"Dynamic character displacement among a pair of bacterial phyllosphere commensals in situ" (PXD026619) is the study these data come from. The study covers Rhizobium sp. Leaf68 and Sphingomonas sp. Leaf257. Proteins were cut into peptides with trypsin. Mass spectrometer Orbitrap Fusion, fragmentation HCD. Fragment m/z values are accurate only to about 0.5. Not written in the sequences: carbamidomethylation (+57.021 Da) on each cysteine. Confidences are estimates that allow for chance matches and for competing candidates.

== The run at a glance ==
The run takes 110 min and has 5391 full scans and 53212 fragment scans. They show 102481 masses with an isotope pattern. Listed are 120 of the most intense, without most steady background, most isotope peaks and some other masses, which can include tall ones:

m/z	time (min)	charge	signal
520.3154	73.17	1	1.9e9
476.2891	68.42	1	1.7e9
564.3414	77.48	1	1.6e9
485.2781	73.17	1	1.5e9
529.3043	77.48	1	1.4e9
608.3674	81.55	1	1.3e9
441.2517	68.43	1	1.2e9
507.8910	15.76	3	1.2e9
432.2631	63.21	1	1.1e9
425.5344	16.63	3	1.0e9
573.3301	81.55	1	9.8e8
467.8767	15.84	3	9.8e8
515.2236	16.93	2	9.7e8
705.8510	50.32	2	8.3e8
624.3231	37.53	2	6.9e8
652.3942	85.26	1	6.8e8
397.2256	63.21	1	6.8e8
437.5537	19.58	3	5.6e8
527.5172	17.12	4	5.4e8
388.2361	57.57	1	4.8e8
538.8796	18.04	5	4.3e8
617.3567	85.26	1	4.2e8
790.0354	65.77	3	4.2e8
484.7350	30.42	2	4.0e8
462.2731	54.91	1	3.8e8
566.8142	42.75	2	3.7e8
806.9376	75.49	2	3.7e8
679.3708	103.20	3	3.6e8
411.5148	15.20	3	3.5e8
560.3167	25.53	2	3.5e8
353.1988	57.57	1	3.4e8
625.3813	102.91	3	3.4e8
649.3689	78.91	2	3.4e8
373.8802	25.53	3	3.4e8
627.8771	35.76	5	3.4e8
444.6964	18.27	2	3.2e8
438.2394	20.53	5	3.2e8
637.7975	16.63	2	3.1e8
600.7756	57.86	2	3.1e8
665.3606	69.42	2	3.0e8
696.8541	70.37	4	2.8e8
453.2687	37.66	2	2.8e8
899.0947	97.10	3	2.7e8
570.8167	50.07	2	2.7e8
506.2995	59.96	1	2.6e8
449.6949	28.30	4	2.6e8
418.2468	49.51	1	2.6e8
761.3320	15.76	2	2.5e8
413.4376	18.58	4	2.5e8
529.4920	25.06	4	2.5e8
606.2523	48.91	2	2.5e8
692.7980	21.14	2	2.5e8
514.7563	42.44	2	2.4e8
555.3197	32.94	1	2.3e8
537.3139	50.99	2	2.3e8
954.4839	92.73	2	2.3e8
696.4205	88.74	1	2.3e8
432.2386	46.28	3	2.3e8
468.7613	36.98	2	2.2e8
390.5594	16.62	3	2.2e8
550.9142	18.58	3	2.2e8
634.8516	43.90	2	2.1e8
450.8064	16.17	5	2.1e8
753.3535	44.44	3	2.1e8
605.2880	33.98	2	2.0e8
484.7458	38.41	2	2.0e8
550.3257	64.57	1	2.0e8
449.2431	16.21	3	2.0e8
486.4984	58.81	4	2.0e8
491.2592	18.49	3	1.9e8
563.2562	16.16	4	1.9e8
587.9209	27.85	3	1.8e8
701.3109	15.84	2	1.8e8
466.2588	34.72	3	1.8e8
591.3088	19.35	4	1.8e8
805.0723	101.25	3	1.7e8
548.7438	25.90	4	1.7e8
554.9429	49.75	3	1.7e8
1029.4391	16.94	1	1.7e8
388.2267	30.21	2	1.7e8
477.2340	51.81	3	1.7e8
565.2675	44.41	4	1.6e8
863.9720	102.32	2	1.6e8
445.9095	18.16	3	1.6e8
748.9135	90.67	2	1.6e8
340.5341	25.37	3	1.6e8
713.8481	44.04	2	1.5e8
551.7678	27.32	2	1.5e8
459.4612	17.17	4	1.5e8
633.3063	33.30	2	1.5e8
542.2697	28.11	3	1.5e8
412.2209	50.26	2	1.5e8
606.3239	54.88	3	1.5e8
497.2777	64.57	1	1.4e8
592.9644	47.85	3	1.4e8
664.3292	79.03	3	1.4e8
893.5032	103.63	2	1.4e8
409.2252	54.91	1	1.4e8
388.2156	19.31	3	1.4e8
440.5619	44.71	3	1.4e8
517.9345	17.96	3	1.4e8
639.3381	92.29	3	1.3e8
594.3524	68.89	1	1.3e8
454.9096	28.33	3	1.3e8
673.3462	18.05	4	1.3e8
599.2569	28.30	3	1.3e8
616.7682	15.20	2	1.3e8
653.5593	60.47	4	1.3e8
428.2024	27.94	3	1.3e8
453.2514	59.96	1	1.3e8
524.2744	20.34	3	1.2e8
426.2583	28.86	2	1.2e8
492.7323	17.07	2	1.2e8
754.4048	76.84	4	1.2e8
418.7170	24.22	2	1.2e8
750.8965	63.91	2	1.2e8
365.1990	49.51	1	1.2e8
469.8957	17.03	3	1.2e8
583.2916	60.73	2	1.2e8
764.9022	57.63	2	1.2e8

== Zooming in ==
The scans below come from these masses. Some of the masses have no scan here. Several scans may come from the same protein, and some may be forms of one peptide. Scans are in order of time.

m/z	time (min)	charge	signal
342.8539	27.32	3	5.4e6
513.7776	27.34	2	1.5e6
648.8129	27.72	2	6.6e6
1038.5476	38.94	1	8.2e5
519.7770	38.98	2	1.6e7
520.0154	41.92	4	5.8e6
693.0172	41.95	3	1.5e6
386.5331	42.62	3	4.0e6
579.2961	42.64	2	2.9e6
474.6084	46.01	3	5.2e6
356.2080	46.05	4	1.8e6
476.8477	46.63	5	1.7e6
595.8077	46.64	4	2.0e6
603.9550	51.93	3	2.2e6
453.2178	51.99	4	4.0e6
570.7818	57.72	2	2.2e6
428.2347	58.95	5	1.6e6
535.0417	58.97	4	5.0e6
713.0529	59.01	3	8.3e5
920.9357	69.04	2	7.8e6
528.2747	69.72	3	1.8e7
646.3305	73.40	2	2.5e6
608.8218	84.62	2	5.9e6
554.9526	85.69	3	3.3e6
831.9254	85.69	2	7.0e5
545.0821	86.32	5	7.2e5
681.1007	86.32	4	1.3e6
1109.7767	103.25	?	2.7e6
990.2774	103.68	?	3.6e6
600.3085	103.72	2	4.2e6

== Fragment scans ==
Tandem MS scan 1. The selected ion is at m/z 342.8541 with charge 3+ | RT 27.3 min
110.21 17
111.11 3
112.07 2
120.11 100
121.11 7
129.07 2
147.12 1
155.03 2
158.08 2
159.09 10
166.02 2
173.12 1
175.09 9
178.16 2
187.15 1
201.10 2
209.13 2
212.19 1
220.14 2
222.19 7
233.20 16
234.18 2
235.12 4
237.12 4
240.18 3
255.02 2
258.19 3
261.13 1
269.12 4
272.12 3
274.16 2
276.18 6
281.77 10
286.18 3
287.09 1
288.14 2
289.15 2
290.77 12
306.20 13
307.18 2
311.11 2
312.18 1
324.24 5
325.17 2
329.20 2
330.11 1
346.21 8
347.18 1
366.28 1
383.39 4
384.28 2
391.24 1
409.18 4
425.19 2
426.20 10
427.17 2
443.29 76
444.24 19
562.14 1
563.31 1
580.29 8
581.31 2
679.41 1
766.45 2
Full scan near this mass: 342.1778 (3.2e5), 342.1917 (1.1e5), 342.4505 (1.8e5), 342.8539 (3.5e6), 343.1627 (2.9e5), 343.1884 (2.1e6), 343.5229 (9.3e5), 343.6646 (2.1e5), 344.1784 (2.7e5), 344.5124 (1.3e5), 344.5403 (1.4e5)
Peak annotations:
- 175.09: y1
- 346.21: y3
- 443.29: y4
- 222.19: y4++
- 580.29: y5
- 290.77: y5++
- 766.45: y7
- 272.12: y2-NH3
- 233.20: a2
- 110.21: immonium H
- 120.11: immonium F
- 444.24: y4 iso1
- 581.31: y5 iso1
Likeliest peptide: FLSVHPGNR
Estimated confidence: tentative
Competing matches: FISVHPGNR - tentative
Protein: Outer membrane protein assembly factor BamD (bamD, A0ABU5LU63, Sphingomonas sanguinis)

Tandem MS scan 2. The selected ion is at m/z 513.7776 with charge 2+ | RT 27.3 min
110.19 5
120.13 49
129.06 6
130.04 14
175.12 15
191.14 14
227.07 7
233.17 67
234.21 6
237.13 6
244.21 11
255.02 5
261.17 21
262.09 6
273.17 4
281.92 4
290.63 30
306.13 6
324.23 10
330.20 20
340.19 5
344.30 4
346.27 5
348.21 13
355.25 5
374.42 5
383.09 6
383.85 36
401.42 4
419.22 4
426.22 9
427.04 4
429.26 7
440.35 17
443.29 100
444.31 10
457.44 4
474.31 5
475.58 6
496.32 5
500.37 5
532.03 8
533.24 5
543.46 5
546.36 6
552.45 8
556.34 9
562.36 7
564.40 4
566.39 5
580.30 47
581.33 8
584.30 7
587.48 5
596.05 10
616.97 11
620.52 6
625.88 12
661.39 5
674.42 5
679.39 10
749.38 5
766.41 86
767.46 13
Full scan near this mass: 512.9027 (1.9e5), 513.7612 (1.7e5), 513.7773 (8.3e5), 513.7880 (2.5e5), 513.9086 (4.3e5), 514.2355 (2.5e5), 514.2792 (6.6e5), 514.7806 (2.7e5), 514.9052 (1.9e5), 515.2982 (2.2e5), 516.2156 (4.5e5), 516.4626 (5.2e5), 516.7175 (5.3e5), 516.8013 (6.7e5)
Peak annotations:
- 175.12: y1
- 346.27: y3
- 443.29: y4
- 580.30: y5
- 290.63: y5++
- 679.39: y6
- 340.19: y6++
- 766.41: y7
- 383.85: y7++
- 440.35: y8++
- 261.17: b2
- 348.21: b3
- 584.30: b5
- 426.22: y4-NH3
- 661.39: y6-H2O
- 749.38: y7-NH3
- 330.20: b3-H2O
- 429.26: b4-H2O
- 566.39: b5-H2O
- 233.17: a2
- 556.34: a5
- 110.19: immonium H
- 444.31: y4 iso1
- 581.33: y5 iso1
- 767.46: y7 iso1
Likeliest peptide: FLSVHPGNR
Estimated confidence: tentative
Competing matches: FISVHPGNR - tentative
Protein: Outer membrane protein assembly factor BamD (bamD, A0ABU5LU63, Sphingomonas sanguinis)

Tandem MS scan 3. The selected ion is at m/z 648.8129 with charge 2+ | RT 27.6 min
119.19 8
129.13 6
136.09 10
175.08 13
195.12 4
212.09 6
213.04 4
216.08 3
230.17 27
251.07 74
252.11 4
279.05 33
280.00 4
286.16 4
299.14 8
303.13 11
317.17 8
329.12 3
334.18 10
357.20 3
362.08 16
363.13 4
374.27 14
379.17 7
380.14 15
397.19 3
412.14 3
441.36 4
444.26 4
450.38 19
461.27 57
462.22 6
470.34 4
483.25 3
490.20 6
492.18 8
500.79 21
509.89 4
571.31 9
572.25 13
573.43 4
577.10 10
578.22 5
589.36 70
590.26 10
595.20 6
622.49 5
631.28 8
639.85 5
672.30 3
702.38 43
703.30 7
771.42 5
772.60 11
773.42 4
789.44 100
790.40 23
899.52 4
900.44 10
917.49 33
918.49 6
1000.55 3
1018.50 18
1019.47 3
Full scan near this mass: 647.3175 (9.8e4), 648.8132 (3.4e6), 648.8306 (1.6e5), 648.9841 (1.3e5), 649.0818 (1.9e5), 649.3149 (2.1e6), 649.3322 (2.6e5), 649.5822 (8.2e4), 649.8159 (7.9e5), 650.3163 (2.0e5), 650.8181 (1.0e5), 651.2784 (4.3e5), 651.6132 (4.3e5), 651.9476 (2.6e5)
Peak annotations:
- 175.08: y1
- 303.13: y2
- 374.27: y3
- 461.27: y4
- 589.36: y5
- 702.38: y6
- 789.44: y7
- 917.49: y8
- 1018.50: y9
- 509.89: y9++
- 279.05: b2
- 380.14: b3
- 595.20: b5
- 357.20: y3-NH3
- 444.26: y4-NH3
- 571.31: y5-H2O
- 572.25: y5-NH3
- 771.42: y7-H2O
- 899.52: y8-H2O
- 900.44: y8-NH3
- 450.38: y8-H2O++
- 1000.55: y9-H2O
- 500.79: y9-H2O++
- 362.08: b3-H2O
- 490.20: b4-H2O
- 251.07: a2
- 639.85: prec-H2O++
- 136.09: immonium Y
- 462.22: y4 iso1
- 573.43: y5-NH3 iso1
- 590.26: y5 iso1
- 703.30: y6 iso1
- 790.40: y7 iso1
- 918.49: y8 iso1
- 1019.47: y9 iso1
Likeliest peptide: DYTQSIQSAQR
Estimated confidence: firm
Protein: Outer membrane protein assembly factor BamD (bamD, A0ABU5LU63, Sphingomonas sanguinis)

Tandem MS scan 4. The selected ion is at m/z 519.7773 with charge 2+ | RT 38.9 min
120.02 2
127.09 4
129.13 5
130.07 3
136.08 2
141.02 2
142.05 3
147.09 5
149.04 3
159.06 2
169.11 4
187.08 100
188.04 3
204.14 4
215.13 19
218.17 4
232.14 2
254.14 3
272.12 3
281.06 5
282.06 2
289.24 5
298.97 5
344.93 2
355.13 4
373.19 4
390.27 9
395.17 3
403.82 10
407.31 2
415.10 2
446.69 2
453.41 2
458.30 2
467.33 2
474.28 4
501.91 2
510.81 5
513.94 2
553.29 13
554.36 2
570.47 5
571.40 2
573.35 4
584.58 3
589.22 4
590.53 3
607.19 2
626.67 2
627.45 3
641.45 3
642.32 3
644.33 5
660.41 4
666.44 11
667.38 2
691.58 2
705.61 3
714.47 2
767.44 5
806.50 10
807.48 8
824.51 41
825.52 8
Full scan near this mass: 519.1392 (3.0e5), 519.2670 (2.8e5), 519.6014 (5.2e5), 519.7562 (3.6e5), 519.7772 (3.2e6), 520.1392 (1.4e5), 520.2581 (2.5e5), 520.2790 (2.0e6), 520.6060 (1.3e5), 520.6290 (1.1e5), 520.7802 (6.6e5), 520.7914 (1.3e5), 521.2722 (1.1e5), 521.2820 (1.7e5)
Peak annotations:
- 147.09: y1
- 218.17: y2
- 289.24: y3
- 390.27: y4
- 553.29: y5
- 666.44: y6
- 767.44: y7
- 824.51: y8
- 215.13: b2
- 272.12: b3
- 129.13: y1-H2O
- 806.50: y8-H2O
- 403.82: y8-H2O++
- 254.14: b3-H2O
- 355.13: b4-H2O
- 187.08: a2
- 136.08: immonium Y
- 554.36: y5 iso1
- 667.38: y6 iso1
- 825.52: y8 iso1
Likeliest peptide: DVGTLYTAAK
Estimated confidence: firm
Protein: Outer membrane protein assembly factor BamD (bamD, A0ABU5LU63, Sphingomonas sanguinis)

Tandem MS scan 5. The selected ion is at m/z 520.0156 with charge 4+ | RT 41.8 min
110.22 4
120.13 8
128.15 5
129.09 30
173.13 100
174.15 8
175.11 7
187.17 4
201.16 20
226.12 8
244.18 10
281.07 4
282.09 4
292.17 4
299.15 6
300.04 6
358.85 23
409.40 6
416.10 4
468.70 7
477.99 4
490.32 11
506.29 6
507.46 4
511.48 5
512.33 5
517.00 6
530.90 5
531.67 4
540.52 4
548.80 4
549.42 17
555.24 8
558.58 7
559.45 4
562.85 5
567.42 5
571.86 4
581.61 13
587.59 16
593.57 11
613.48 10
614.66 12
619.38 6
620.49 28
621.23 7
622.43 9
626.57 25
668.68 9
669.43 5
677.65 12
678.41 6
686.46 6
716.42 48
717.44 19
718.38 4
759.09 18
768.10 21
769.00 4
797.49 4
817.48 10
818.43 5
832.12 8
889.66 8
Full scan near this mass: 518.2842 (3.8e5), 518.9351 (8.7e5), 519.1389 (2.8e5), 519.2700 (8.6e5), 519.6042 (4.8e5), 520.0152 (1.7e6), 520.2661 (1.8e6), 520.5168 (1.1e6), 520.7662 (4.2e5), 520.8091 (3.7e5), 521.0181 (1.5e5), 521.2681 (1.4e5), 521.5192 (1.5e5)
Peak annotations:
- 490.32: y4
- 619.38: y5
- 716.42: y6
- 358.85: y6++
- 817.48: y7
- 571.86: y10++
- 686.46: y12++
- 768.10: y13++
- 832.12: y14++
- 889.66: y15++
- 593.57: y15+++
- 626.57: y16+++
- 201.16: b2
- 613.48: y11-H2O++
- 759.09: y13-H2O++
- 173.13: a2
- 110.22: immonium H
- 717.44: y6 iso1
- 818.43: y7 iso1
Likeliest peptide: TVVDKYQTTSHTPEALMR
Estimated confidence: firm
Protein: Outer membrane protein assembly factor BamD (bamD, A0ABU5LU63, Sphingomonas sanguinis)

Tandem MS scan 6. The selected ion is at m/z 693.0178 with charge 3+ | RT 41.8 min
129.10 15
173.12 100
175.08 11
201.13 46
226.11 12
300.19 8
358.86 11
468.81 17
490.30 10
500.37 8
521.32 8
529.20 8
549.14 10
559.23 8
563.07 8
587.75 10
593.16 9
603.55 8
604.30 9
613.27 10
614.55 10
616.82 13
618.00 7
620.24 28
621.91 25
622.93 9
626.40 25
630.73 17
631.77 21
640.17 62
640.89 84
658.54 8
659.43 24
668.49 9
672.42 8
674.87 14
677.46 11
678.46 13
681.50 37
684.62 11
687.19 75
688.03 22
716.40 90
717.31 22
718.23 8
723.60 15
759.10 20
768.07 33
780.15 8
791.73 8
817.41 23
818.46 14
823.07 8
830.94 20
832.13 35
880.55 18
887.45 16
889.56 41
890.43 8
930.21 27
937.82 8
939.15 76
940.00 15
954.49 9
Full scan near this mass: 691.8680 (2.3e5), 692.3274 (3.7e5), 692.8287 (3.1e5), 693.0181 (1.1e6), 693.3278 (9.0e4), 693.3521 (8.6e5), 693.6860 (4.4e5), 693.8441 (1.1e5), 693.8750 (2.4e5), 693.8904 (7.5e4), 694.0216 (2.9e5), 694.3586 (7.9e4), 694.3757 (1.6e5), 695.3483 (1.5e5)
The same neutral mass as scan 5, at another charge and at about the same time. Recurring here: that scan's b2, y4, y6, y6++, y7, y13++, y14++ and y15++.
Peak annotations:
- 175.08: y1
- 490.30: y4
- 716.40: y6
- 358.86: y6++
- 817.41: y7
- 954.49: y8
- 521.32: y9++
- 768.07: y13++
- 832.13: y14++
- 889.56: y15++
- 939.15: y16++
- 201.13: b2
- 300.19: b3
- 630.73: b11++
- 681.50: b12++
- 672.42: b12-H2O++
- 173.12: a2
- 687.19: prec-H2O+++
- 717.31: y6 iso1
- 818.46: y7 iso1
Likeliest peptide: TVVDKYQTTSHTPEALMR
Estimated confidence: firm
Protein: Outer membrane protein assembly factor BamD (bamD, A0ABU5LU63, Sphingomonas sanguinis)

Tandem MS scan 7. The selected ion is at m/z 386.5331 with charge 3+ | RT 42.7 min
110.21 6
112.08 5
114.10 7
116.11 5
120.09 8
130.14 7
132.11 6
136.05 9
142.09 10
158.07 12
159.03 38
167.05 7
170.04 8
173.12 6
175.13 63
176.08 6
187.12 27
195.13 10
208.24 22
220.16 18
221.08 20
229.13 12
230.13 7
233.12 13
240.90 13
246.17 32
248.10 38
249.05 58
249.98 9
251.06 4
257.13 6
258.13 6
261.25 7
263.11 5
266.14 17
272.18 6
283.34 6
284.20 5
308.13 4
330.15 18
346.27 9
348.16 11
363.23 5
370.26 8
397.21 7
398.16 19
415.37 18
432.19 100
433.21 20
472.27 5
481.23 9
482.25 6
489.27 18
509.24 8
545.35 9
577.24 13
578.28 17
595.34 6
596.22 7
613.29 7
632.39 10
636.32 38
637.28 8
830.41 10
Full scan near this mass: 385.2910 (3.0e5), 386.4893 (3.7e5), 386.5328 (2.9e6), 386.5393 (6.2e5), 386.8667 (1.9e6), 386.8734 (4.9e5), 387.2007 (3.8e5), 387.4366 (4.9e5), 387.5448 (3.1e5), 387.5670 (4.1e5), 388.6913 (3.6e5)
Peak annotations:
- 175.13: y1
- 246.17: y2
- 432.19: y3
- 545.35: y4
- 632.39: y5
- 398.16: y6++
- 266.14: b2
- 363.23: b3
- 613.29: b5
- 158.07: y1-NH3
- 229.13: y2-NH3
- 248.10: b2-H2O
- 249.05: b2-NH3
- 509.24: b4-NH3
- 595.34: b5-H2O
- 596.22: b5-NH3
- 110.21: immonium H
- 136.05: immonium Y
- 159.03: immonium W
- 433.21: y3 iso1
Likeliest peptide: QHPYSIWAR
Estimated confidence: firm
Protein: Outer membrane protein assembly factor BamD (bamD, A0ABU5LU63, Sphingomonas sanguinis)

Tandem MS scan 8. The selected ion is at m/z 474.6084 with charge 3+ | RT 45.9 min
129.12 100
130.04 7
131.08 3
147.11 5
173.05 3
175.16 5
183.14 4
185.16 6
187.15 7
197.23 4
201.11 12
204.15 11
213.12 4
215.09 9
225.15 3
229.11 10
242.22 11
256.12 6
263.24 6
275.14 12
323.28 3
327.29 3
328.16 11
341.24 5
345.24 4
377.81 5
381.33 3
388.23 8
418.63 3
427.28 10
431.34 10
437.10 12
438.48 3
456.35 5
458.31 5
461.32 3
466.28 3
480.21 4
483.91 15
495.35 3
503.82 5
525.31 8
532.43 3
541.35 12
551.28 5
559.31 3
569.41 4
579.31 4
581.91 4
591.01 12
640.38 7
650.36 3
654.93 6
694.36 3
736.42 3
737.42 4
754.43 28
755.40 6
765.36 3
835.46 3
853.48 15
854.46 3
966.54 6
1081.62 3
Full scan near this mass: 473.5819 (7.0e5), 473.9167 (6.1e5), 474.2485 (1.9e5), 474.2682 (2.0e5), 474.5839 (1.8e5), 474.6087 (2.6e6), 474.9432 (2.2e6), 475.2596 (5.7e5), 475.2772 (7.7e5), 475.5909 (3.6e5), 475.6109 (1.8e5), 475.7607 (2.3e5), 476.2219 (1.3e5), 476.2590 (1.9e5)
Peak annotations:
- 147.11: y1
- 204.15: y2
- 275.14: y3
- 388.23: y4
- 525.31: y5
- 640.38: y6
- 754.43: y7
- 377.81: y7++
- 853.48: y8
- 427.28: y8++
- 966.54: y9
- 483.91: y9++
- 1081.62: y10
- 591.01: y11++
- 654.93: y12++
- 437.10: y12+++
- 242.22: b2
- 341.24: b3
- 456.35: b4
- 229.11: b4++
- 569.41: b5
- 129.12: y1-H2O
- 187.15: y2-NH3
- 736.42: y7-H2O
- 737.42: y7-NH3
- 835.46: y8-H2O
- 225.15: b2-NH3
- 323.28: b3-H2O
- 541.35: y10++ or a5
- 755.40: y7 iso1
- 854.46: y8 iso1
Likeliest peptide: LKVDLVNDHLAGK
Estimated confidence: firm
Protein: Outer membrane protein assembly factor BamD (bamD, A0ABU5LU63, Sphingomonas sanguinis)

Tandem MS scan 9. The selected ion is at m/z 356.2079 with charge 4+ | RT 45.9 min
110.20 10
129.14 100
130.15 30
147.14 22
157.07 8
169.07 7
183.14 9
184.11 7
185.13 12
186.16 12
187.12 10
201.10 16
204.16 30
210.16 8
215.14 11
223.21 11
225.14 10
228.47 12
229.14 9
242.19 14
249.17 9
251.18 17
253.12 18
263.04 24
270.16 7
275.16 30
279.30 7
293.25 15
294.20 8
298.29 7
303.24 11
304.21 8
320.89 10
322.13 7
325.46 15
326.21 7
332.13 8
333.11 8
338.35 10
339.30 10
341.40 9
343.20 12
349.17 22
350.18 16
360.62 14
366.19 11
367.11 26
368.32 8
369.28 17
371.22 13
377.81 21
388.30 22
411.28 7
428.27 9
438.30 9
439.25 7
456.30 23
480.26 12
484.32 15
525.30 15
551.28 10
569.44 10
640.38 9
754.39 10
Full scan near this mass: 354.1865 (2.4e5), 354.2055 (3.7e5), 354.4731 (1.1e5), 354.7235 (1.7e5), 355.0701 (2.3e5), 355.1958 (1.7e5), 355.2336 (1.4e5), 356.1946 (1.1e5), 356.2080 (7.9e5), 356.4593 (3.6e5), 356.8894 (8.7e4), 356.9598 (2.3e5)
The same neutral mass as scan 8, in a different charge state and at about the same time. The peaks in common include scan 8's y1, y2, y3, y4, y5, y6, y7 and y7++.
Peak annotations:
- 147.14: y1
- 204.16: y2
- 275.16: y3
- 388.30: y4
- 525.30: y5
- 640.38: y6
- 320.89: y6++
- 754.39: y7
- 377.81: y7++
- 242.19: b2
- 456.30: b4
- 569.44: b5
- 129.14: y1-H2O
- 371.22: y4-NH3
- 225.14: b2-NH3
- 438.30: b4-H2O
- 428.27: a4
- 110.20: immonium H
Likeliest peptide: LKVDLVNDHLAGK
Estimated confidence: firm
Protein: Outer membrane protein assembly factor BamD (bamD, A0ABU5LU63, Sphingomonas sanguinis)

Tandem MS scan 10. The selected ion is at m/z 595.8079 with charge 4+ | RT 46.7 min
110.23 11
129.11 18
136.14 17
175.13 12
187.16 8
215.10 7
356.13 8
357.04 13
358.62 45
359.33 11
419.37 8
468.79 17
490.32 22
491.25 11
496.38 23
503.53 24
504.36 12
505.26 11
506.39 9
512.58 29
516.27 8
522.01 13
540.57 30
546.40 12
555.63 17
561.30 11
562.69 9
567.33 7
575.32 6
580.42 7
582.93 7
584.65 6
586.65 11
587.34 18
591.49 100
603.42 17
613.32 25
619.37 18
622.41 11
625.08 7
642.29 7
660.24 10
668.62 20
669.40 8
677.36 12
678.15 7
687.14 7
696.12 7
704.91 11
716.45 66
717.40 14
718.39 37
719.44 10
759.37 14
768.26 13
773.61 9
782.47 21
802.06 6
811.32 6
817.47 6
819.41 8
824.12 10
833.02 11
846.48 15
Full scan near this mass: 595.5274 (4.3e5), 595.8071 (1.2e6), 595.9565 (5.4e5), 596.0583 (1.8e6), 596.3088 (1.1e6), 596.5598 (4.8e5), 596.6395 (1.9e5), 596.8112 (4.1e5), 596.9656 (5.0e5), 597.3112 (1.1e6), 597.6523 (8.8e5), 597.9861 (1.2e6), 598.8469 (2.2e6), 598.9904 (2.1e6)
Compared with scan 5, the neutral mass is about 303.17 Da heavier. Shared peaks include that scan's y4, y5, y6, y6++, y7 and y13++.
Peak annotations:
- 175.13: y1
- 419.37: y3
- 490.32: y4
- 619.37: y5
- 716.45: y6
- 358.62: y6++
- 817.47: y7
- 622.41: y11++
- 768.26: y13++
- 603.42: b5
- 718.39: b6
- 846.48: b7
- 782.47: b13++
- 833.02: b14++
- 704.91: b12-H2O++
- 773.61: b13-H2O++
- 824.12: b14-H2O++
- 591.49: prec-H2O++++
- 110.23: immonium H
- 136.14: immonium Y
- 717.40: y6 iso1
- 719.44: b6 iso1
Likeliest peptide: FRTVVDKYQTTSHTPEALMR
Estimated confidence: firm
Protein: Outer membrane protein assembly factor BamD (bamD, A0ABU5LU63, Sphingomonas sanguinis)

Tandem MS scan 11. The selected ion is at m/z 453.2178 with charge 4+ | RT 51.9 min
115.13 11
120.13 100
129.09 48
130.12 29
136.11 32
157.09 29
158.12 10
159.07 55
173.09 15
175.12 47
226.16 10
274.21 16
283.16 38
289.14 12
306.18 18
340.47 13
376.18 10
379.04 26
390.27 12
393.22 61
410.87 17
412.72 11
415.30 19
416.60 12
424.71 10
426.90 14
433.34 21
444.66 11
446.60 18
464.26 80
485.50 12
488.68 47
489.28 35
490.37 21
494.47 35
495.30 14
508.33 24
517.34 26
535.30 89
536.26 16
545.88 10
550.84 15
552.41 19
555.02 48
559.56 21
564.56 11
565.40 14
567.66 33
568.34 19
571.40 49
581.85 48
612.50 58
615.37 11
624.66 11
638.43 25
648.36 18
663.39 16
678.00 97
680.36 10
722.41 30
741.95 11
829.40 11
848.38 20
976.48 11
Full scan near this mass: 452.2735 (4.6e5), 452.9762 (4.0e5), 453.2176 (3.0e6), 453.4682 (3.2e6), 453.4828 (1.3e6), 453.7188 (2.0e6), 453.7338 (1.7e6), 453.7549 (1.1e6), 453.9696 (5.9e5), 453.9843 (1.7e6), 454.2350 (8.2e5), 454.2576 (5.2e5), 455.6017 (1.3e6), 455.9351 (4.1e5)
Peak annotations:
- 175.12: y1
- 306.18: y2
- 393.22: y3
- 464.26: y4
- 535.30: y5
- 648.36: y6
- 555.02: y13+++
- 848.38: b6
- 424.71: b6++
- 976.48: b7
- 488.68: b7++
- 581.85: b8++
- 638.43: b9++
- 157.09: y1-H2O
- 289.14: y2-NH3
- 376.18: y3-NH3
- 283.16: a2
- 120.13: immonium F
- 136.11: immonium Y
- 159.07: immonium W
- 536.26: y5 iso1
Likeliest peptide: FYEDRHQWLAASMR
Estimated confidence: firm
Protein: Outer membrane protein assembly factor BamD (bamD, A0ABU5LU63, Sphingomonas sanguinis)

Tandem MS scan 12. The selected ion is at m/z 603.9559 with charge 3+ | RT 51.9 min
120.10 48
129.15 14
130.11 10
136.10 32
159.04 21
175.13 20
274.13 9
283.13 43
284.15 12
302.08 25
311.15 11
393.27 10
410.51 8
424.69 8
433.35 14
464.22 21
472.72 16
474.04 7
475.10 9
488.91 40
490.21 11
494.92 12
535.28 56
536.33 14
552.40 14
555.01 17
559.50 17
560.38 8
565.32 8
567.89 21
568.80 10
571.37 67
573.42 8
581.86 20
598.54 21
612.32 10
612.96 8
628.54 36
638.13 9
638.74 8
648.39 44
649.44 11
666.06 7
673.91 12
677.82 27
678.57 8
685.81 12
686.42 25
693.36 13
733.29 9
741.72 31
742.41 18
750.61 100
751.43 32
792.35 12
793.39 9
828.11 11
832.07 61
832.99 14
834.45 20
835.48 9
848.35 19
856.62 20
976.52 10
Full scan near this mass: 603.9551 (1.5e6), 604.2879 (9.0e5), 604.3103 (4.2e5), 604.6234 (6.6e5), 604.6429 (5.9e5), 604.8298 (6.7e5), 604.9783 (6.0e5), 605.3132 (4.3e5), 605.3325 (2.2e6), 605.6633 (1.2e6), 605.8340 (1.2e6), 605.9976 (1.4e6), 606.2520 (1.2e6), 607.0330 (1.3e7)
Same neutral mass as scan 11, in a different charge state and at about the same time. Shared peaks include that scan's b7, b7++, b8++, y1, y3, y4, y5 and y6.
Peak annotations:
- 175.13: y1
- 393.27: y3
- 464.22: y4
- 535.28: y5
- 648.39: y6
- 834.45: y7
- 628.54: y10++
- 685.81: y11++
- 750.61: y12++
- 832.07: y13++
- 311.15: b2
- 848.35: b6
- 424.69: b6++
- 976.52: b7
- 488.91: b7++
- 581.86: b8++
- 673.91: b10++
- 283.13: a2
- 120.10: immonium F
- 136.10: immonium Y
- 159.04: immonium W
- 536.33: y5 iso1
- 649.44: y6 iso1
- 835.48: y7 iso1
Likeliest peptide: FYEDRHQWLAASMR
Estimated confidence: firm
Protein: Outer membrane protein assembly factor BamD (bamD, A0ABU5LU63, Sphingomonas sanguinis)

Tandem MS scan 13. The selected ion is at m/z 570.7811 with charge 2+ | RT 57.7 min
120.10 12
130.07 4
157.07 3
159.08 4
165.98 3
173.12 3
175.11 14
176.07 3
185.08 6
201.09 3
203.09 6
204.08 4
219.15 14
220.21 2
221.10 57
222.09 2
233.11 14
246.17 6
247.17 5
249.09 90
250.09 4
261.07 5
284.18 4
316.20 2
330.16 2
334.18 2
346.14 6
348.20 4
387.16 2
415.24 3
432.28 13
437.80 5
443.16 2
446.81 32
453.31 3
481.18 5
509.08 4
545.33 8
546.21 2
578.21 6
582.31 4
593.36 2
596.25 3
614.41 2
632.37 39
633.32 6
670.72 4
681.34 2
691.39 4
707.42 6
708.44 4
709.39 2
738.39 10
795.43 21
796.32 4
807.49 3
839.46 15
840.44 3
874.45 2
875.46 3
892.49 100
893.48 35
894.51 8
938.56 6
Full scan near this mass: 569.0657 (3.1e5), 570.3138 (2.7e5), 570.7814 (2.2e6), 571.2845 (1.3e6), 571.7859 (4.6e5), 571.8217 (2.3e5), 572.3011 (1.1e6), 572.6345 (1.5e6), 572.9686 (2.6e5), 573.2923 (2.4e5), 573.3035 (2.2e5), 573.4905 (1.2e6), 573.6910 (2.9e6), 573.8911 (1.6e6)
Compared with scan 7, the neutral mass is about 17.03 Da lighter. Shared peaks include that scan's y1, y2, y3, y4 and y5. Shifted by that mass: that scan's b2 to 249.09, b3 to 346.14, b5 to 596.25.
Peak annotations:
- 175.11: y1
- 246.17: y2
- 432.28: y3
- 545.33: y4
- 632.37: y5
- 795.43: y6
- 892.49: y7
- 446.81: y7++
- 249.09: b2
- 346.14: b3
- 596.25: b5
- 709.39: b6
- 415.24: y3-NH3
- 614.41: y5-H2O
- 874.45: y7-H2O
- 875.46: y7-NH3
- 578.21: b5-H2O
- 691.39: b6-H2O
- 221.10: a2
- 681.34: a6
- 159.08: immonium W
- 546.21: y4 iso1
- 633.32: y5 iso1
- 796.32: y6 iso1
- 893.48: y7 iso1
Likeliest peptide: [-17.0265]-QHPYSIWAR
Estimated confidence: firm
Protein: Outer membrane protein assembly factor BamD (bamD, A0ABU5LU63, Sphingomonas sanguinis)

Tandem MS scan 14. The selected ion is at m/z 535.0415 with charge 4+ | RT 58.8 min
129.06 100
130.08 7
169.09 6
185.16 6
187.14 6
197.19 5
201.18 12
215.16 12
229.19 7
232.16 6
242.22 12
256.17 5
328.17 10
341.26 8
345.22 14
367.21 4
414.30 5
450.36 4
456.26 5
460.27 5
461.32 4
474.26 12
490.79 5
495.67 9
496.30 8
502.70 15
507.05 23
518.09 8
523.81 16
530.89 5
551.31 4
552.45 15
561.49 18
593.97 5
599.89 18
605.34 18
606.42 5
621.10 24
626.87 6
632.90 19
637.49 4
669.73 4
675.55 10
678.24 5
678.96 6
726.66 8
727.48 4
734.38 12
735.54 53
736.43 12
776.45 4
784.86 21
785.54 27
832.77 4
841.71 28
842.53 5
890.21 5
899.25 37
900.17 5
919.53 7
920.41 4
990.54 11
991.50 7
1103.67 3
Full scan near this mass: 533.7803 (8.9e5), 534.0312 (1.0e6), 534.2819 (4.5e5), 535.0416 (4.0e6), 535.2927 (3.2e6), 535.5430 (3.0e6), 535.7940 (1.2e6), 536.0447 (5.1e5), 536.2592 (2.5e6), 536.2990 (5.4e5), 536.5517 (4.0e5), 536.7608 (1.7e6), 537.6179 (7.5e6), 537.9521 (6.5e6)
Against scan 8, this peptide measures about 715.33 Da heavier. The peaks in common include that scan's b2 and b3. Shifted by that mass, divided by the ion's charge: that scan's y2 to 919.53 (y8 here), y3 to 990.54 (y9 here), y4 to 1103.67 (y10 here), y7++ to 735.54 (y13++ here), y8++ to 784.86 (y14++ here).
Peak annotations:
- 232.16: y2
- 345.22: y3
- 474.26: y4
- 605.34: y5
- 734.38: y6
- 919.53: y8
- 460.27: y8++
- 990.54: y9
- 495.67: y9++
- 1103.67: y10
- 552.45: y10++
- 621.10: y11++
- 735.54: y13++
- 784.86: y14++
- 523.81: y14+++
- 841.71: y15++
- 561.49: y15+++
- 899.25: y16++
- 599.89: y16+++
- 632.90: y17+++
- 675.55: y18+++
- 242.22: b2
- 341.26: b3
- 215.16: y2-NH3
- 328.17: y3-NH3
- 551.31: b5-H2O
- 606.42: y5 iso1
- 920.41: y8 iso1
- 991.50: y9 iso1
Likeliest peptide: LKVDLVNDHLAGKEMEIGR
Estimated confidence: firm
Protein: Outer membrane protein assembly factor BamD (bamD, A0ABU5LU63, Sphingomonas sanguinis)

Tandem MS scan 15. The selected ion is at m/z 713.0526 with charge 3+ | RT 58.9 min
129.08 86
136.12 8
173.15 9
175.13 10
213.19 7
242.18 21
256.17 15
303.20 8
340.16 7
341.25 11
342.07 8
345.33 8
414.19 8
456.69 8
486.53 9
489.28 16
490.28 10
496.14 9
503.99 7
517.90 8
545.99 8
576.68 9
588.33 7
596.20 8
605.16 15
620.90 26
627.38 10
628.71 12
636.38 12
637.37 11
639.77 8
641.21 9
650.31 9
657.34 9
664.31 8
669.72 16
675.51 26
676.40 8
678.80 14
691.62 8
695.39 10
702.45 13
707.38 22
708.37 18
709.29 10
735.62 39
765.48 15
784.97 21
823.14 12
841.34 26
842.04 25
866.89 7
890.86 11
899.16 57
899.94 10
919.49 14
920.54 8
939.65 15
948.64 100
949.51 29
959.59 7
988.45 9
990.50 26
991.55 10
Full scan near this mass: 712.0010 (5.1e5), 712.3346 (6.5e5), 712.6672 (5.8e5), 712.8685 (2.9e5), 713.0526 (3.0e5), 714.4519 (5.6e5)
The same neutral mass as scan 14, in a different charge state and at about the same time. The peaks in common include that scan's y9, y9++, y11++, y13++, y14++, y15++, y16++ and y18+++.
Peak annotations:
- 175.13: y1
- 345.33: y3
- 173.15: y3++
- 605.16: y5
- 303.20: y5++
- 919.49: y8
- 990.50: y9
- 496.14: y9++
- 620.90: y11++
- 678.80: y12++
- 735.62: y13++
- 784.97: y14++
- 841.34: y15++
- 899.16: y16++
- 948.64: y17++
- 675.51: y18+++
- 242.18: b2
- 341.25: b3
- 702.45: b13++
- 588.33: y5-NH3
- 765.48: b7-NH3
- 707.38: prec-H2O+++
- 920.54: y8 iso1
- 991.55: y9 iso1
Likeliest peptide: LKVDLVNDHLAGKEMEIGR
Estimated confidence: firm
Protein: Outer membrane protein assembly factor BamD (bamD, A0ABU5LU63, Sphingomonas sanguinis)

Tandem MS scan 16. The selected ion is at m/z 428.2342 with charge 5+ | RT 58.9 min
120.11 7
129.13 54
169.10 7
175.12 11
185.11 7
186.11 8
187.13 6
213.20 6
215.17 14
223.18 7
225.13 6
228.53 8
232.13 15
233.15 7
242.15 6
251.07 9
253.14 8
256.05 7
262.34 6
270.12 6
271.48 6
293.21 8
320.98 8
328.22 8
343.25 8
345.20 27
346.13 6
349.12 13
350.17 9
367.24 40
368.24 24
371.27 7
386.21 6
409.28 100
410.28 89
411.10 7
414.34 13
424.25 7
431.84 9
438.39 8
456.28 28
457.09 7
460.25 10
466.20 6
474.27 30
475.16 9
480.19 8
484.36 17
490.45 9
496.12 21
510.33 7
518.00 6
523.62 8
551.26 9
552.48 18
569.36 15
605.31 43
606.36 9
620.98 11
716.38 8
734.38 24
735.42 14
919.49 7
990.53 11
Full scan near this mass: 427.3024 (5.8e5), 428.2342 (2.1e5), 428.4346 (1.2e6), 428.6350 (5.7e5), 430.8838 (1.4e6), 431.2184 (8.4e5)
Same neutral mass as scan 15, in a different charge state and at about the same time. Shared peaks include that scan's b2, y1, y3, y5, y8, y9, y9++ and y11++.
Peak annotations:
- 175.12: y1
- 232.13: y2
- 345.20: y3
- 474.27: y4
- 605.31: y5
- 734.38: y6
- 431.84: y7++
- 919.49: y8
- 460.25: y8++
- 990.53: y9
- 496.12: y9++
- 552.48: y10++
- 620.98: y11++
- 414.34: y11+++
- 523.62: y14+++
- 242.15: b2
- 456.28: b4
- 569.36: b5
- 215.17: y2-NH3
- 328.22: y3-NH3
- 716.38: y6-H2O
- 225.13: b2-NH3
- 551.26: b5-H2O
- 457.09: b4 iso1
- 475.16: y4 iso1
- 606.36: y5 iso1
Likeliest peptide: LKVDLVNDHLAGKEMEIGR
Estimated confidence: firm
Protein: Outer membrane protein assembly factor BamD (bamD, A0ABU5LU63, Sphingomonas sanguinis)

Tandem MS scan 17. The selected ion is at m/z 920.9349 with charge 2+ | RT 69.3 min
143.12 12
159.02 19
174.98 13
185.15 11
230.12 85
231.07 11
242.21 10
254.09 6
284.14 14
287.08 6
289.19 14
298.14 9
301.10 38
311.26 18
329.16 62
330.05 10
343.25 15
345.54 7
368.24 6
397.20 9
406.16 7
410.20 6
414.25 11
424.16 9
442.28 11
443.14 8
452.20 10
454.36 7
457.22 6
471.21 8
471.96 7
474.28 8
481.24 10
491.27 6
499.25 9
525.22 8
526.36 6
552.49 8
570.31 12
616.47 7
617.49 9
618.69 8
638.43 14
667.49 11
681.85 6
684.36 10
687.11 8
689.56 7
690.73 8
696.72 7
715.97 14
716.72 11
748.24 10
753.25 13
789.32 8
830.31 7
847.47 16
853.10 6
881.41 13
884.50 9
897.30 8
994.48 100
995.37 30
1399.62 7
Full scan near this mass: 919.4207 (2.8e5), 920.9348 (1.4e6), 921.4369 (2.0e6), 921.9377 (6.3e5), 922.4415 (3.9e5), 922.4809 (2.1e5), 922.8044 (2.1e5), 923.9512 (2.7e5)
Peak annotations:
- 174.98: y1
- 289.19: y2
- 452.20: y3
- 638.43: y4
- 753.25: y5
- 897.30: y7
- 994.48: y8
- 1399.62: y12
- 230.12: b3
- 329.16: b4
- 442.28: b5
- 499.25: b6
- 570.31: b7
- 684.36: b8
- 847.47: b9
- 311.26: b4-H2O
- 424.16: b5-H2O
- 481.24: b6-H2O
- 830.31: b9-NH3
- 301.10: a4
- 414.25: a5
- 471.21: a6
- 995.37: y8 iso1
Likeliest peptide: SAAVLGANYPGSDWYNR
Estimated confidence: firm
Protein: Outer membrane protein assembly factor BamD (bamD, A0ABU5LU63, Sphingomonas sanguinis)

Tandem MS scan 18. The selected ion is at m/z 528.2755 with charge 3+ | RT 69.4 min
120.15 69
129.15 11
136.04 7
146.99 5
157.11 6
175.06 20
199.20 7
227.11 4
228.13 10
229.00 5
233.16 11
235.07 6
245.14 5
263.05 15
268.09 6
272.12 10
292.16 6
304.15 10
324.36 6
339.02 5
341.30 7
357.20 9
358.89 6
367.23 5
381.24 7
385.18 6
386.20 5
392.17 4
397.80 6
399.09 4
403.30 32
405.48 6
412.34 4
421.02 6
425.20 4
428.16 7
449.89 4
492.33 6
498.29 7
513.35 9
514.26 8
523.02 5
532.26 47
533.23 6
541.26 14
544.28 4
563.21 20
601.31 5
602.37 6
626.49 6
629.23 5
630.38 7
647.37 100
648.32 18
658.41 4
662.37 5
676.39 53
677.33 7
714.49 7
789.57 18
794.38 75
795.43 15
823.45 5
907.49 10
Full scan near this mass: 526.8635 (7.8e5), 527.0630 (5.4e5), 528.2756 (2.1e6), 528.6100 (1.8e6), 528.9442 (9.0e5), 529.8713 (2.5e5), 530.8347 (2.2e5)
Peak annotations:
- 175.06: y1
- 304.15: y2
- 403.30: y3
- 532.26: y4
- 647.37: y5
- 794.38: y6
- 397.80: y6++
- 907.49: y7
- 292.16: b2
- 492.33: b4
- 563.21: b5
- 676.39: b6
- 789.57: b7
- 157.11: y1-H2O
- 658.41: b6-H2O
- 120.15: immonium F
- 533.23: y4 iso1
- 648.32: y5 iso1
- 677.33: b6 iso1
- 795.43: y6 iso1
Likeliest peptide: YKEAALLFDEVER
Estimated confidence: firm
Protein: Outer membrane protein assembly factor BamD (bamD, A0ABU5LU63, Sphingomonas sanguinis)

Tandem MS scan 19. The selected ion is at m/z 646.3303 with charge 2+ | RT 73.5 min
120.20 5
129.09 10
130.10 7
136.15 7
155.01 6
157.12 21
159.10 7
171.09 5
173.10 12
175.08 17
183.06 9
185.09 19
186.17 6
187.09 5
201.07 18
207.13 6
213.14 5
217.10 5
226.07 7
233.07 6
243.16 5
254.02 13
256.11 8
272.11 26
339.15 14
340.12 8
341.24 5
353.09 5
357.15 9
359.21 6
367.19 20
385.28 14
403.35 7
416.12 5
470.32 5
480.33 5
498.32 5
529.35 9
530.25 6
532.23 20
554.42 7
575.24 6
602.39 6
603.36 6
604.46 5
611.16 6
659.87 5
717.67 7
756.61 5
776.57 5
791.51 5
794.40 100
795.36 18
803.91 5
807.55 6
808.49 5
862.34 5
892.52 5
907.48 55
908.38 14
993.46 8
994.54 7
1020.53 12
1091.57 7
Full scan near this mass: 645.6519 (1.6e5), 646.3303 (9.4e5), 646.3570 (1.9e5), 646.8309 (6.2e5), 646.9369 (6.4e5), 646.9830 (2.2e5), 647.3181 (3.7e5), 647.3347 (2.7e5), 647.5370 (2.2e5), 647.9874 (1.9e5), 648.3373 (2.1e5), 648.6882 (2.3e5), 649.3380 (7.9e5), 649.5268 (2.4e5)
Compared with scan 18, this peptide measures about 291.16 Da lighter. Recurring here: scan 18's y1, y3, y4, y6 and y7. Moved by the same mass: that scan's b4 to 201.07 (b2 here), b5 to 272.11 (b3 here), b6 to 385.28 (b4 here), b7 to 498.32 (b5 here).
Peak annotations:
- 175.08: y1
- 403.35: y3
- 532.23: y4
- 794.40: y6
- 907.48: y7
- 1020.53: y8
- 1091.57: y9
- 201.07: b2
- 272.11: b3
- 385.28: b4
- 498.32: b5
- 157.12: y1-H2O
- 183.06: b2-H2O
- 254.02: b3-H2O
- 367.19: b4-H2O
- 480.33: b5-H2O
- 173.10: a2
- 357.15: a4
- 470.32: a5
- 120.20: immonium F
- 795.36: y6 iso1
- 908.38: y7 iso1
Likeliest peptide: EAALLFDEVER
Estimated confidence: firm
Protein: Outer membrane protein assembly factor BamD (bamD, A0ABU5LU63, Sphingomonas sanguinis)

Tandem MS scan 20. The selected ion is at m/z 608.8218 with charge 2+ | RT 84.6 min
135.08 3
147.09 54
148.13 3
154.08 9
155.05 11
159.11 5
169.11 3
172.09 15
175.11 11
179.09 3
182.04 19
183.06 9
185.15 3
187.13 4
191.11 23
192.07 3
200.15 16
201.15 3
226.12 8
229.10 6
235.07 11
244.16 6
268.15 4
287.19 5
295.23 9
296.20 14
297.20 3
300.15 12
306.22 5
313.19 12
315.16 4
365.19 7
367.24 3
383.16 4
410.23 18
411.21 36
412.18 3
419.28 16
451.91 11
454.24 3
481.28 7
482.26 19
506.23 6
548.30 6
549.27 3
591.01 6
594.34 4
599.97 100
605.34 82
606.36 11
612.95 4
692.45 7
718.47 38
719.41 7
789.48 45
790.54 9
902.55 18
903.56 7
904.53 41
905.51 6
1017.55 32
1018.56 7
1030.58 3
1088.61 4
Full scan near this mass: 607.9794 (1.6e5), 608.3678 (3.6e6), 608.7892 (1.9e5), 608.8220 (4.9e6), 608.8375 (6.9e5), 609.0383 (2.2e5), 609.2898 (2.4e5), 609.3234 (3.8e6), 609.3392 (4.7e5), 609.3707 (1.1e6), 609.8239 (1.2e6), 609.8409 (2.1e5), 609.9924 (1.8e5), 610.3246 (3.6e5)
Peak annotations:
- 175.11: y1
- 306.22: y2
- 419.28: y3
- 548.30: y4
- 605.34: y5
- 718.47: y6
- 789.48: y7
- 904.53: y8
- 1017.55: y9
- 1088.61: y10
- 200.15: b2
- 313.19: b3
- 182.04: b2-H2O
- 295.23: b3-H2O
- 296.20: b3-NH3
- 410.23: b4-H2O
- 411.21: b4-NH3
- 481.28: b5-H2O
- 482.26: b5-NH3
- 594.34: b6-H2O
- 172.09: a2
- 599.97: prec-H2O++
- 412.18: b4-NH3 iso1
- 606.36: y5 iso1
- 719.41: y6 iso1
- 790.54: y7 iso1
- 905.51: y8 iso1
- 1018.56: y9 iso1
Likeliest peptide: QALDALGELMR
Estimated confidence: firm
Protein: Outer membrane protein assembly factor BamD (bamD, A0ABU5LU63, Sphingomonas sanguinis)

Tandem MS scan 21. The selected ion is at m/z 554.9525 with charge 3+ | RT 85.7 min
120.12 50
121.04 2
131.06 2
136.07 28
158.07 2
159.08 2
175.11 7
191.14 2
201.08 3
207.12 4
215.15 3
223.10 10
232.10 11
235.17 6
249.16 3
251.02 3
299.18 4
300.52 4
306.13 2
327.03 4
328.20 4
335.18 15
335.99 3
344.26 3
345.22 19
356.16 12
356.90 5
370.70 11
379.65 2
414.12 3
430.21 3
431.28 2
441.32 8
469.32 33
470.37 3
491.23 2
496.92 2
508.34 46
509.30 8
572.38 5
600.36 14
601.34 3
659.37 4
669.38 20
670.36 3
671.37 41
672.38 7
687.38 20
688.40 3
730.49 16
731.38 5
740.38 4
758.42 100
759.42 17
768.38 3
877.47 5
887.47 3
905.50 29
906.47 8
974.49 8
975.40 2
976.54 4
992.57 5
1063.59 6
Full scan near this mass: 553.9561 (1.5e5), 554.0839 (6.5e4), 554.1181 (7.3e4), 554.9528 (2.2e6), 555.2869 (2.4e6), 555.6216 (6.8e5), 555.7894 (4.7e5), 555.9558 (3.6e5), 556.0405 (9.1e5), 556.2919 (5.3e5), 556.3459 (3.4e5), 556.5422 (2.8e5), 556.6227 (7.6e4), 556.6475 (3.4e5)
Peak annotations:
- 175.11: y1
- 232.10: y2
- 345.22: y3
- 508.34: y4
- 671.37: y5
- 976.54: y8
- 1063.59: y9
- 356.16: b3
- 469.32: b4
- 235.17: b4++
- 600.36: b5
- 687.38: b6
- 344.26: b6++
- 992.57: b9
- 496.92: b9++
- 158.07: y1-NH3
- 215.15: y2-NH3
- 491.23: y4-NH3
- 669.38: b6-H2O
- 335.18: b6-H2O++
- 370.70: b7-H2O++
- 974.49: b9-H2O
- 441.32: a4
- 572.38: a5
- 758.42: y6 or b7
- 905.50: y7 or b8
- 120.12: immonium F
- 136.07: immonium Y
- 470.37: b4 iso1
- 509.30: y4 iso1
- 601.34: b5 iso1
- 672.38: y5 iso1
- 688.40: b6 iso1
- 975.40: b9-H2O iso1
Likeliest peptide: RAQLMSAFSYYLGR
Estimated confidence: firm
Protein: Outer membrane protein assembly factor BamD (bamD, A0ABU5LU63, Sphingomonas sanguinis)

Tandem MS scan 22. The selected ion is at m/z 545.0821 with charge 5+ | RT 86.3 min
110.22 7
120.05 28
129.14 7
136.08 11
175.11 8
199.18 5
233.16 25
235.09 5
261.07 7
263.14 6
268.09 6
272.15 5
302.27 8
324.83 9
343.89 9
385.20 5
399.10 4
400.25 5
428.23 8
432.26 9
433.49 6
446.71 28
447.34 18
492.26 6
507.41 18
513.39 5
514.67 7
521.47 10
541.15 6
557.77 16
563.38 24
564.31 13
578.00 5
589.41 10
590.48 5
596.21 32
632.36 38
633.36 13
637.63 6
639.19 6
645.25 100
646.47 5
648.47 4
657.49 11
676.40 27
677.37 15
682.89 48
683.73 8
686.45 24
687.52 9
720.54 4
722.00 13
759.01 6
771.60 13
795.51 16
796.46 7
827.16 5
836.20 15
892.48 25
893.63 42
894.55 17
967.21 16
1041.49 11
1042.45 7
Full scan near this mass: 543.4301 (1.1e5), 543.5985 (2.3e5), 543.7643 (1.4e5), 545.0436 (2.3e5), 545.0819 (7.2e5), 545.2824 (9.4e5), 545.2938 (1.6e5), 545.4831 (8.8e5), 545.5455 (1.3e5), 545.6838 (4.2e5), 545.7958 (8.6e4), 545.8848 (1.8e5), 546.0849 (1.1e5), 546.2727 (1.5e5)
Against scan 18, the neutral mass is about 1138.57 Da heavier. Recurring here: that scan's b4, b5, b6 and y1. Shifted by that mass, divided by the ion's charge: scan 18's y6++ to 967.21 (y15++ here).
Peak annotations:
- 175.11: y1
- 432.26: y3
- 632.36: y5
- 795.51: y6
- 892.48: y7
- 446.71: y7++
- 657.49: y10++
- 722.00: y11++
- 771.60: y12++
- 836.20: y13++
- 557.77: y13+++
- 893.63: y14++
- 596.21: y14+++
- 967.21: y15++
- 645.25: y15+++
- 682.89: y16+++
- 492.26: b4
- 563.38: b5
- 676.40: b6
- 110.22: immonium H
- 120.05: immonium F
- 136.08: immonium Y
- 633.36: y5 iso1
- 677.37: b6 iso1
- 796.46: y6 iso1
Likeliest peptide: YKEAALLFDEVERQHPYSIWAR
Estimated confidence: firm
Protein: Outer membrane protein assembly factor BamD (bamD, A0ABU5LU63, Sphingomonas sanguinis)

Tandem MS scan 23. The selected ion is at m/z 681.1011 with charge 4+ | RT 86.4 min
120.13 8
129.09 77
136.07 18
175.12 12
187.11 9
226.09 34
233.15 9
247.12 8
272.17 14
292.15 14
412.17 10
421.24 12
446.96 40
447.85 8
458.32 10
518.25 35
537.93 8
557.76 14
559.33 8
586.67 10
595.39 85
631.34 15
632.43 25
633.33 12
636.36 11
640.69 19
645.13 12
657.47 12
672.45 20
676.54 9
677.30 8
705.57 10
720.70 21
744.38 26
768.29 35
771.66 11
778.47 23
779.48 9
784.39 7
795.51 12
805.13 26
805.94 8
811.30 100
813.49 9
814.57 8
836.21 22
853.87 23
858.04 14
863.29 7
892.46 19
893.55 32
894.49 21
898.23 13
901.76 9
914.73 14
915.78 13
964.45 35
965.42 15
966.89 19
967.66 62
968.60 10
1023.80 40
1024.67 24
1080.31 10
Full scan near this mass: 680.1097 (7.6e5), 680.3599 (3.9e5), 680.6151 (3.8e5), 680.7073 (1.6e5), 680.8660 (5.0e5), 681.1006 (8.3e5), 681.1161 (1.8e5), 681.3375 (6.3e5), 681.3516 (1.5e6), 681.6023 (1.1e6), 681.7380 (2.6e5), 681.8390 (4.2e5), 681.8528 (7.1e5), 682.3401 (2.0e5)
Same neutral mass as scan 22, in a different charge state and at about the same time. Shared peaks include scan 22's y7++, y10++, y12++, y13++, y13+++, y14++, y15++ and y15+++.
Peak annotations:
- 175.12: y1
- 632.43: y5
- 795.51: y6
- 892.46: y7
- 446.96: y7++
- 657.47: y10++
- 771.66: y12++
- 836.21: y13++
- 557.76: y13+++
- 893.55: y14++
- 966.89: y15++
- 645.13: y15+++
- 1023.80: y16++
- 744.38: y18+++
- 292.15: b2
- 421.24: b3
- 247.12: b4++
- 640.69: b11++
- 964.45: b16++
- 778.47: y6-NH3
- 631.34: b11-H2O++
- 1080.31: y17++ or b18-H2O++
- 120.13: immonium F
- 136.07: immonium Y
- 633.33: y5 iso1
- 779.48: y6-NH3 iso1
Likeliest peptide: YKEAALLFDEVERQHPYSIWAR
Estimated confidence: firm
Protein: Outer membrane protein assembly factor BamD (bamD, A0ABU5LU63, Sphingomonas sanguinis)

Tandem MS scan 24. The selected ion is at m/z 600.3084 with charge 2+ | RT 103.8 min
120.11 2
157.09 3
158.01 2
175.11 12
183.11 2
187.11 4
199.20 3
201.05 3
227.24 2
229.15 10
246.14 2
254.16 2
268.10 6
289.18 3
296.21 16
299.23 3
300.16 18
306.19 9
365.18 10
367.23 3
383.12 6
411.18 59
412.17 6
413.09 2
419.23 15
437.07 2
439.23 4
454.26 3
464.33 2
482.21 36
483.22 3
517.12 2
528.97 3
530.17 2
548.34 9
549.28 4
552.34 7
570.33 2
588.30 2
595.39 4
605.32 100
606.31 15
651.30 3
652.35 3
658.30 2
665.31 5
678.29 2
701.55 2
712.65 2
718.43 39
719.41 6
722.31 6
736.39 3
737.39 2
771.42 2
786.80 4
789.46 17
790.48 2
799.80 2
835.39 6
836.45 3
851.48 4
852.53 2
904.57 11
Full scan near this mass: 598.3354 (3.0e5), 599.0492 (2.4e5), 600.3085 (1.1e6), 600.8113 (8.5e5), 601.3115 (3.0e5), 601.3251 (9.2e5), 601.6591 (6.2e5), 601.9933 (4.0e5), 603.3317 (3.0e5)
Compared with scan 20, this peptide measures about 17.03 Da lighter. Recurring here: scan 20's y1, y2, y3, y4, y5, y6, y7 and y8. Shifted by that mass: scan 20's b2 to 183.11, b3 to 296.21.
Peak annotations:
- 175.11: y1
- 306.19: y2
- 419.23: y3
- 548.34: y4
- 605.32: y5
- 718.43: y6
- 789.46: y7
- 904.57: y8
- 183.11: b2
- 296.21: b3
- 411.18: b4
- 482.21: b5
- 595.39: b6
- 652.35: b7
- 157.09: y1-H2O
- 289.18: y2-NH3
- 588.30: y5-NH3
- 771.42: y7-H2O
- 268.10: a3
- 454.26: a5
- 412.17: b4 iso1
- 483.22: b5 iso1
- 549.28: y4 iso1
- 606.31: y5 iso1
- 719.41: y6 iso1
- 790.48: y7 iso1
Likeliest peptide: [-17.0265]-QALDALGELMR
Estimated confidence: firm
Protein: Outer membrane protein assembly factor BamD (bamD, A0ABU5LU63, Sphingomonas sanguinis)

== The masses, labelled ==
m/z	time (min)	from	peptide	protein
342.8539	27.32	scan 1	FLSVHPGNR (I or L uncertain)	bamD
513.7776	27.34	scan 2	FLSVHPGNR (I or L uncertain)	bamD
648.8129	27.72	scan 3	DYTQSIQSAQR	bamD
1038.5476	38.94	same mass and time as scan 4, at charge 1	DVGTLYTAAK	bamD
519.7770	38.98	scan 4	DVGTLYTAAK	bamD
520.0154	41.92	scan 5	TVVDKYQTTSHTPEALMR	bamD
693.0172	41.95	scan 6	TVVDKYQTTSHTPEALMR	bamD
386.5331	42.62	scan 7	QHPYSIWAR	bamD
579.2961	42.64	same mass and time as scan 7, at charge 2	QHPYSIWAR	bamD
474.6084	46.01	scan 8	LKVDLVNDHLAGK	bamD
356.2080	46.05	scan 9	LKVDLVNDHLAGK	bamD
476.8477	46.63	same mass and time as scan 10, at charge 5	FRTVVDKYQTTSHTPEALMR	bamD
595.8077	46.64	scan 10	FRTVVDKYQTTSHTPEALMR	bamD
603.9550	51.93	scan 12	FYEDRHQWLAASMR	bamD
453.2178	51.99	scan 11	FYEDRHQWLAASMR	bamD
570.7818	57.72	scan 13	[-17.0265]-QHPYSIWAR	bamD
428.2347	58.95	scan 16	LKVDLVNDHLAGKEMEIGR	bamD
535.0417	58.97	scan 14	LKVDLVNDHLAGKEMEIGR	bamD
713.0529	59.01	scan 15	LKVDLVNDHLAGKEMEIGR	bamD
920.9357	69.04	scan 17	SAAVLGANYPGSDWYNR	bamD
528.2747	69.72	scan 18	YKEAALLFDEVER	bamD
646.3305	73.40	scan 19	EAALLFDEVER	bamD
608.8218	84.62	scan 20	QALDALGELMR	bamD
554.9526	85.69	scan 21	RAQLMSAFSYYLGR	bamD
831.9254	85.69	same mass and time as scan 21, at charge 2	RAQLMSAFSYYLGR	bamD
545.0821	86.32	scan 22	YKEAALLFDEVERQHPYSIWAR	bamD
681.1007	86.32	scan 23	YKEAALLFDEVERQHPYSIWAR	bamD
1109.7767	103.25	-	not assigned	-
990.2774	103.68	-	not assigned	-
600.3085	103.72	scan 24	[-17.0265]-QALDALGELMR	bamD

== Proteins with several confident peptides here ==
- Scans 1, 2, 3, 4, 5, 6, 7, 8, 9, 10, 11, 12, 13, 14, 15, 16, 17, 18, 19, 20, 21, 22, 23 and 24: 15 peptides of Outer membrane protein assembly factor BamD (bamD, A0ABU5LU63, Sphingomonas sanguinis). These scans cover residues 39-48, 56-111, 140-150, 163-215 and 232-248 of its 311 residues.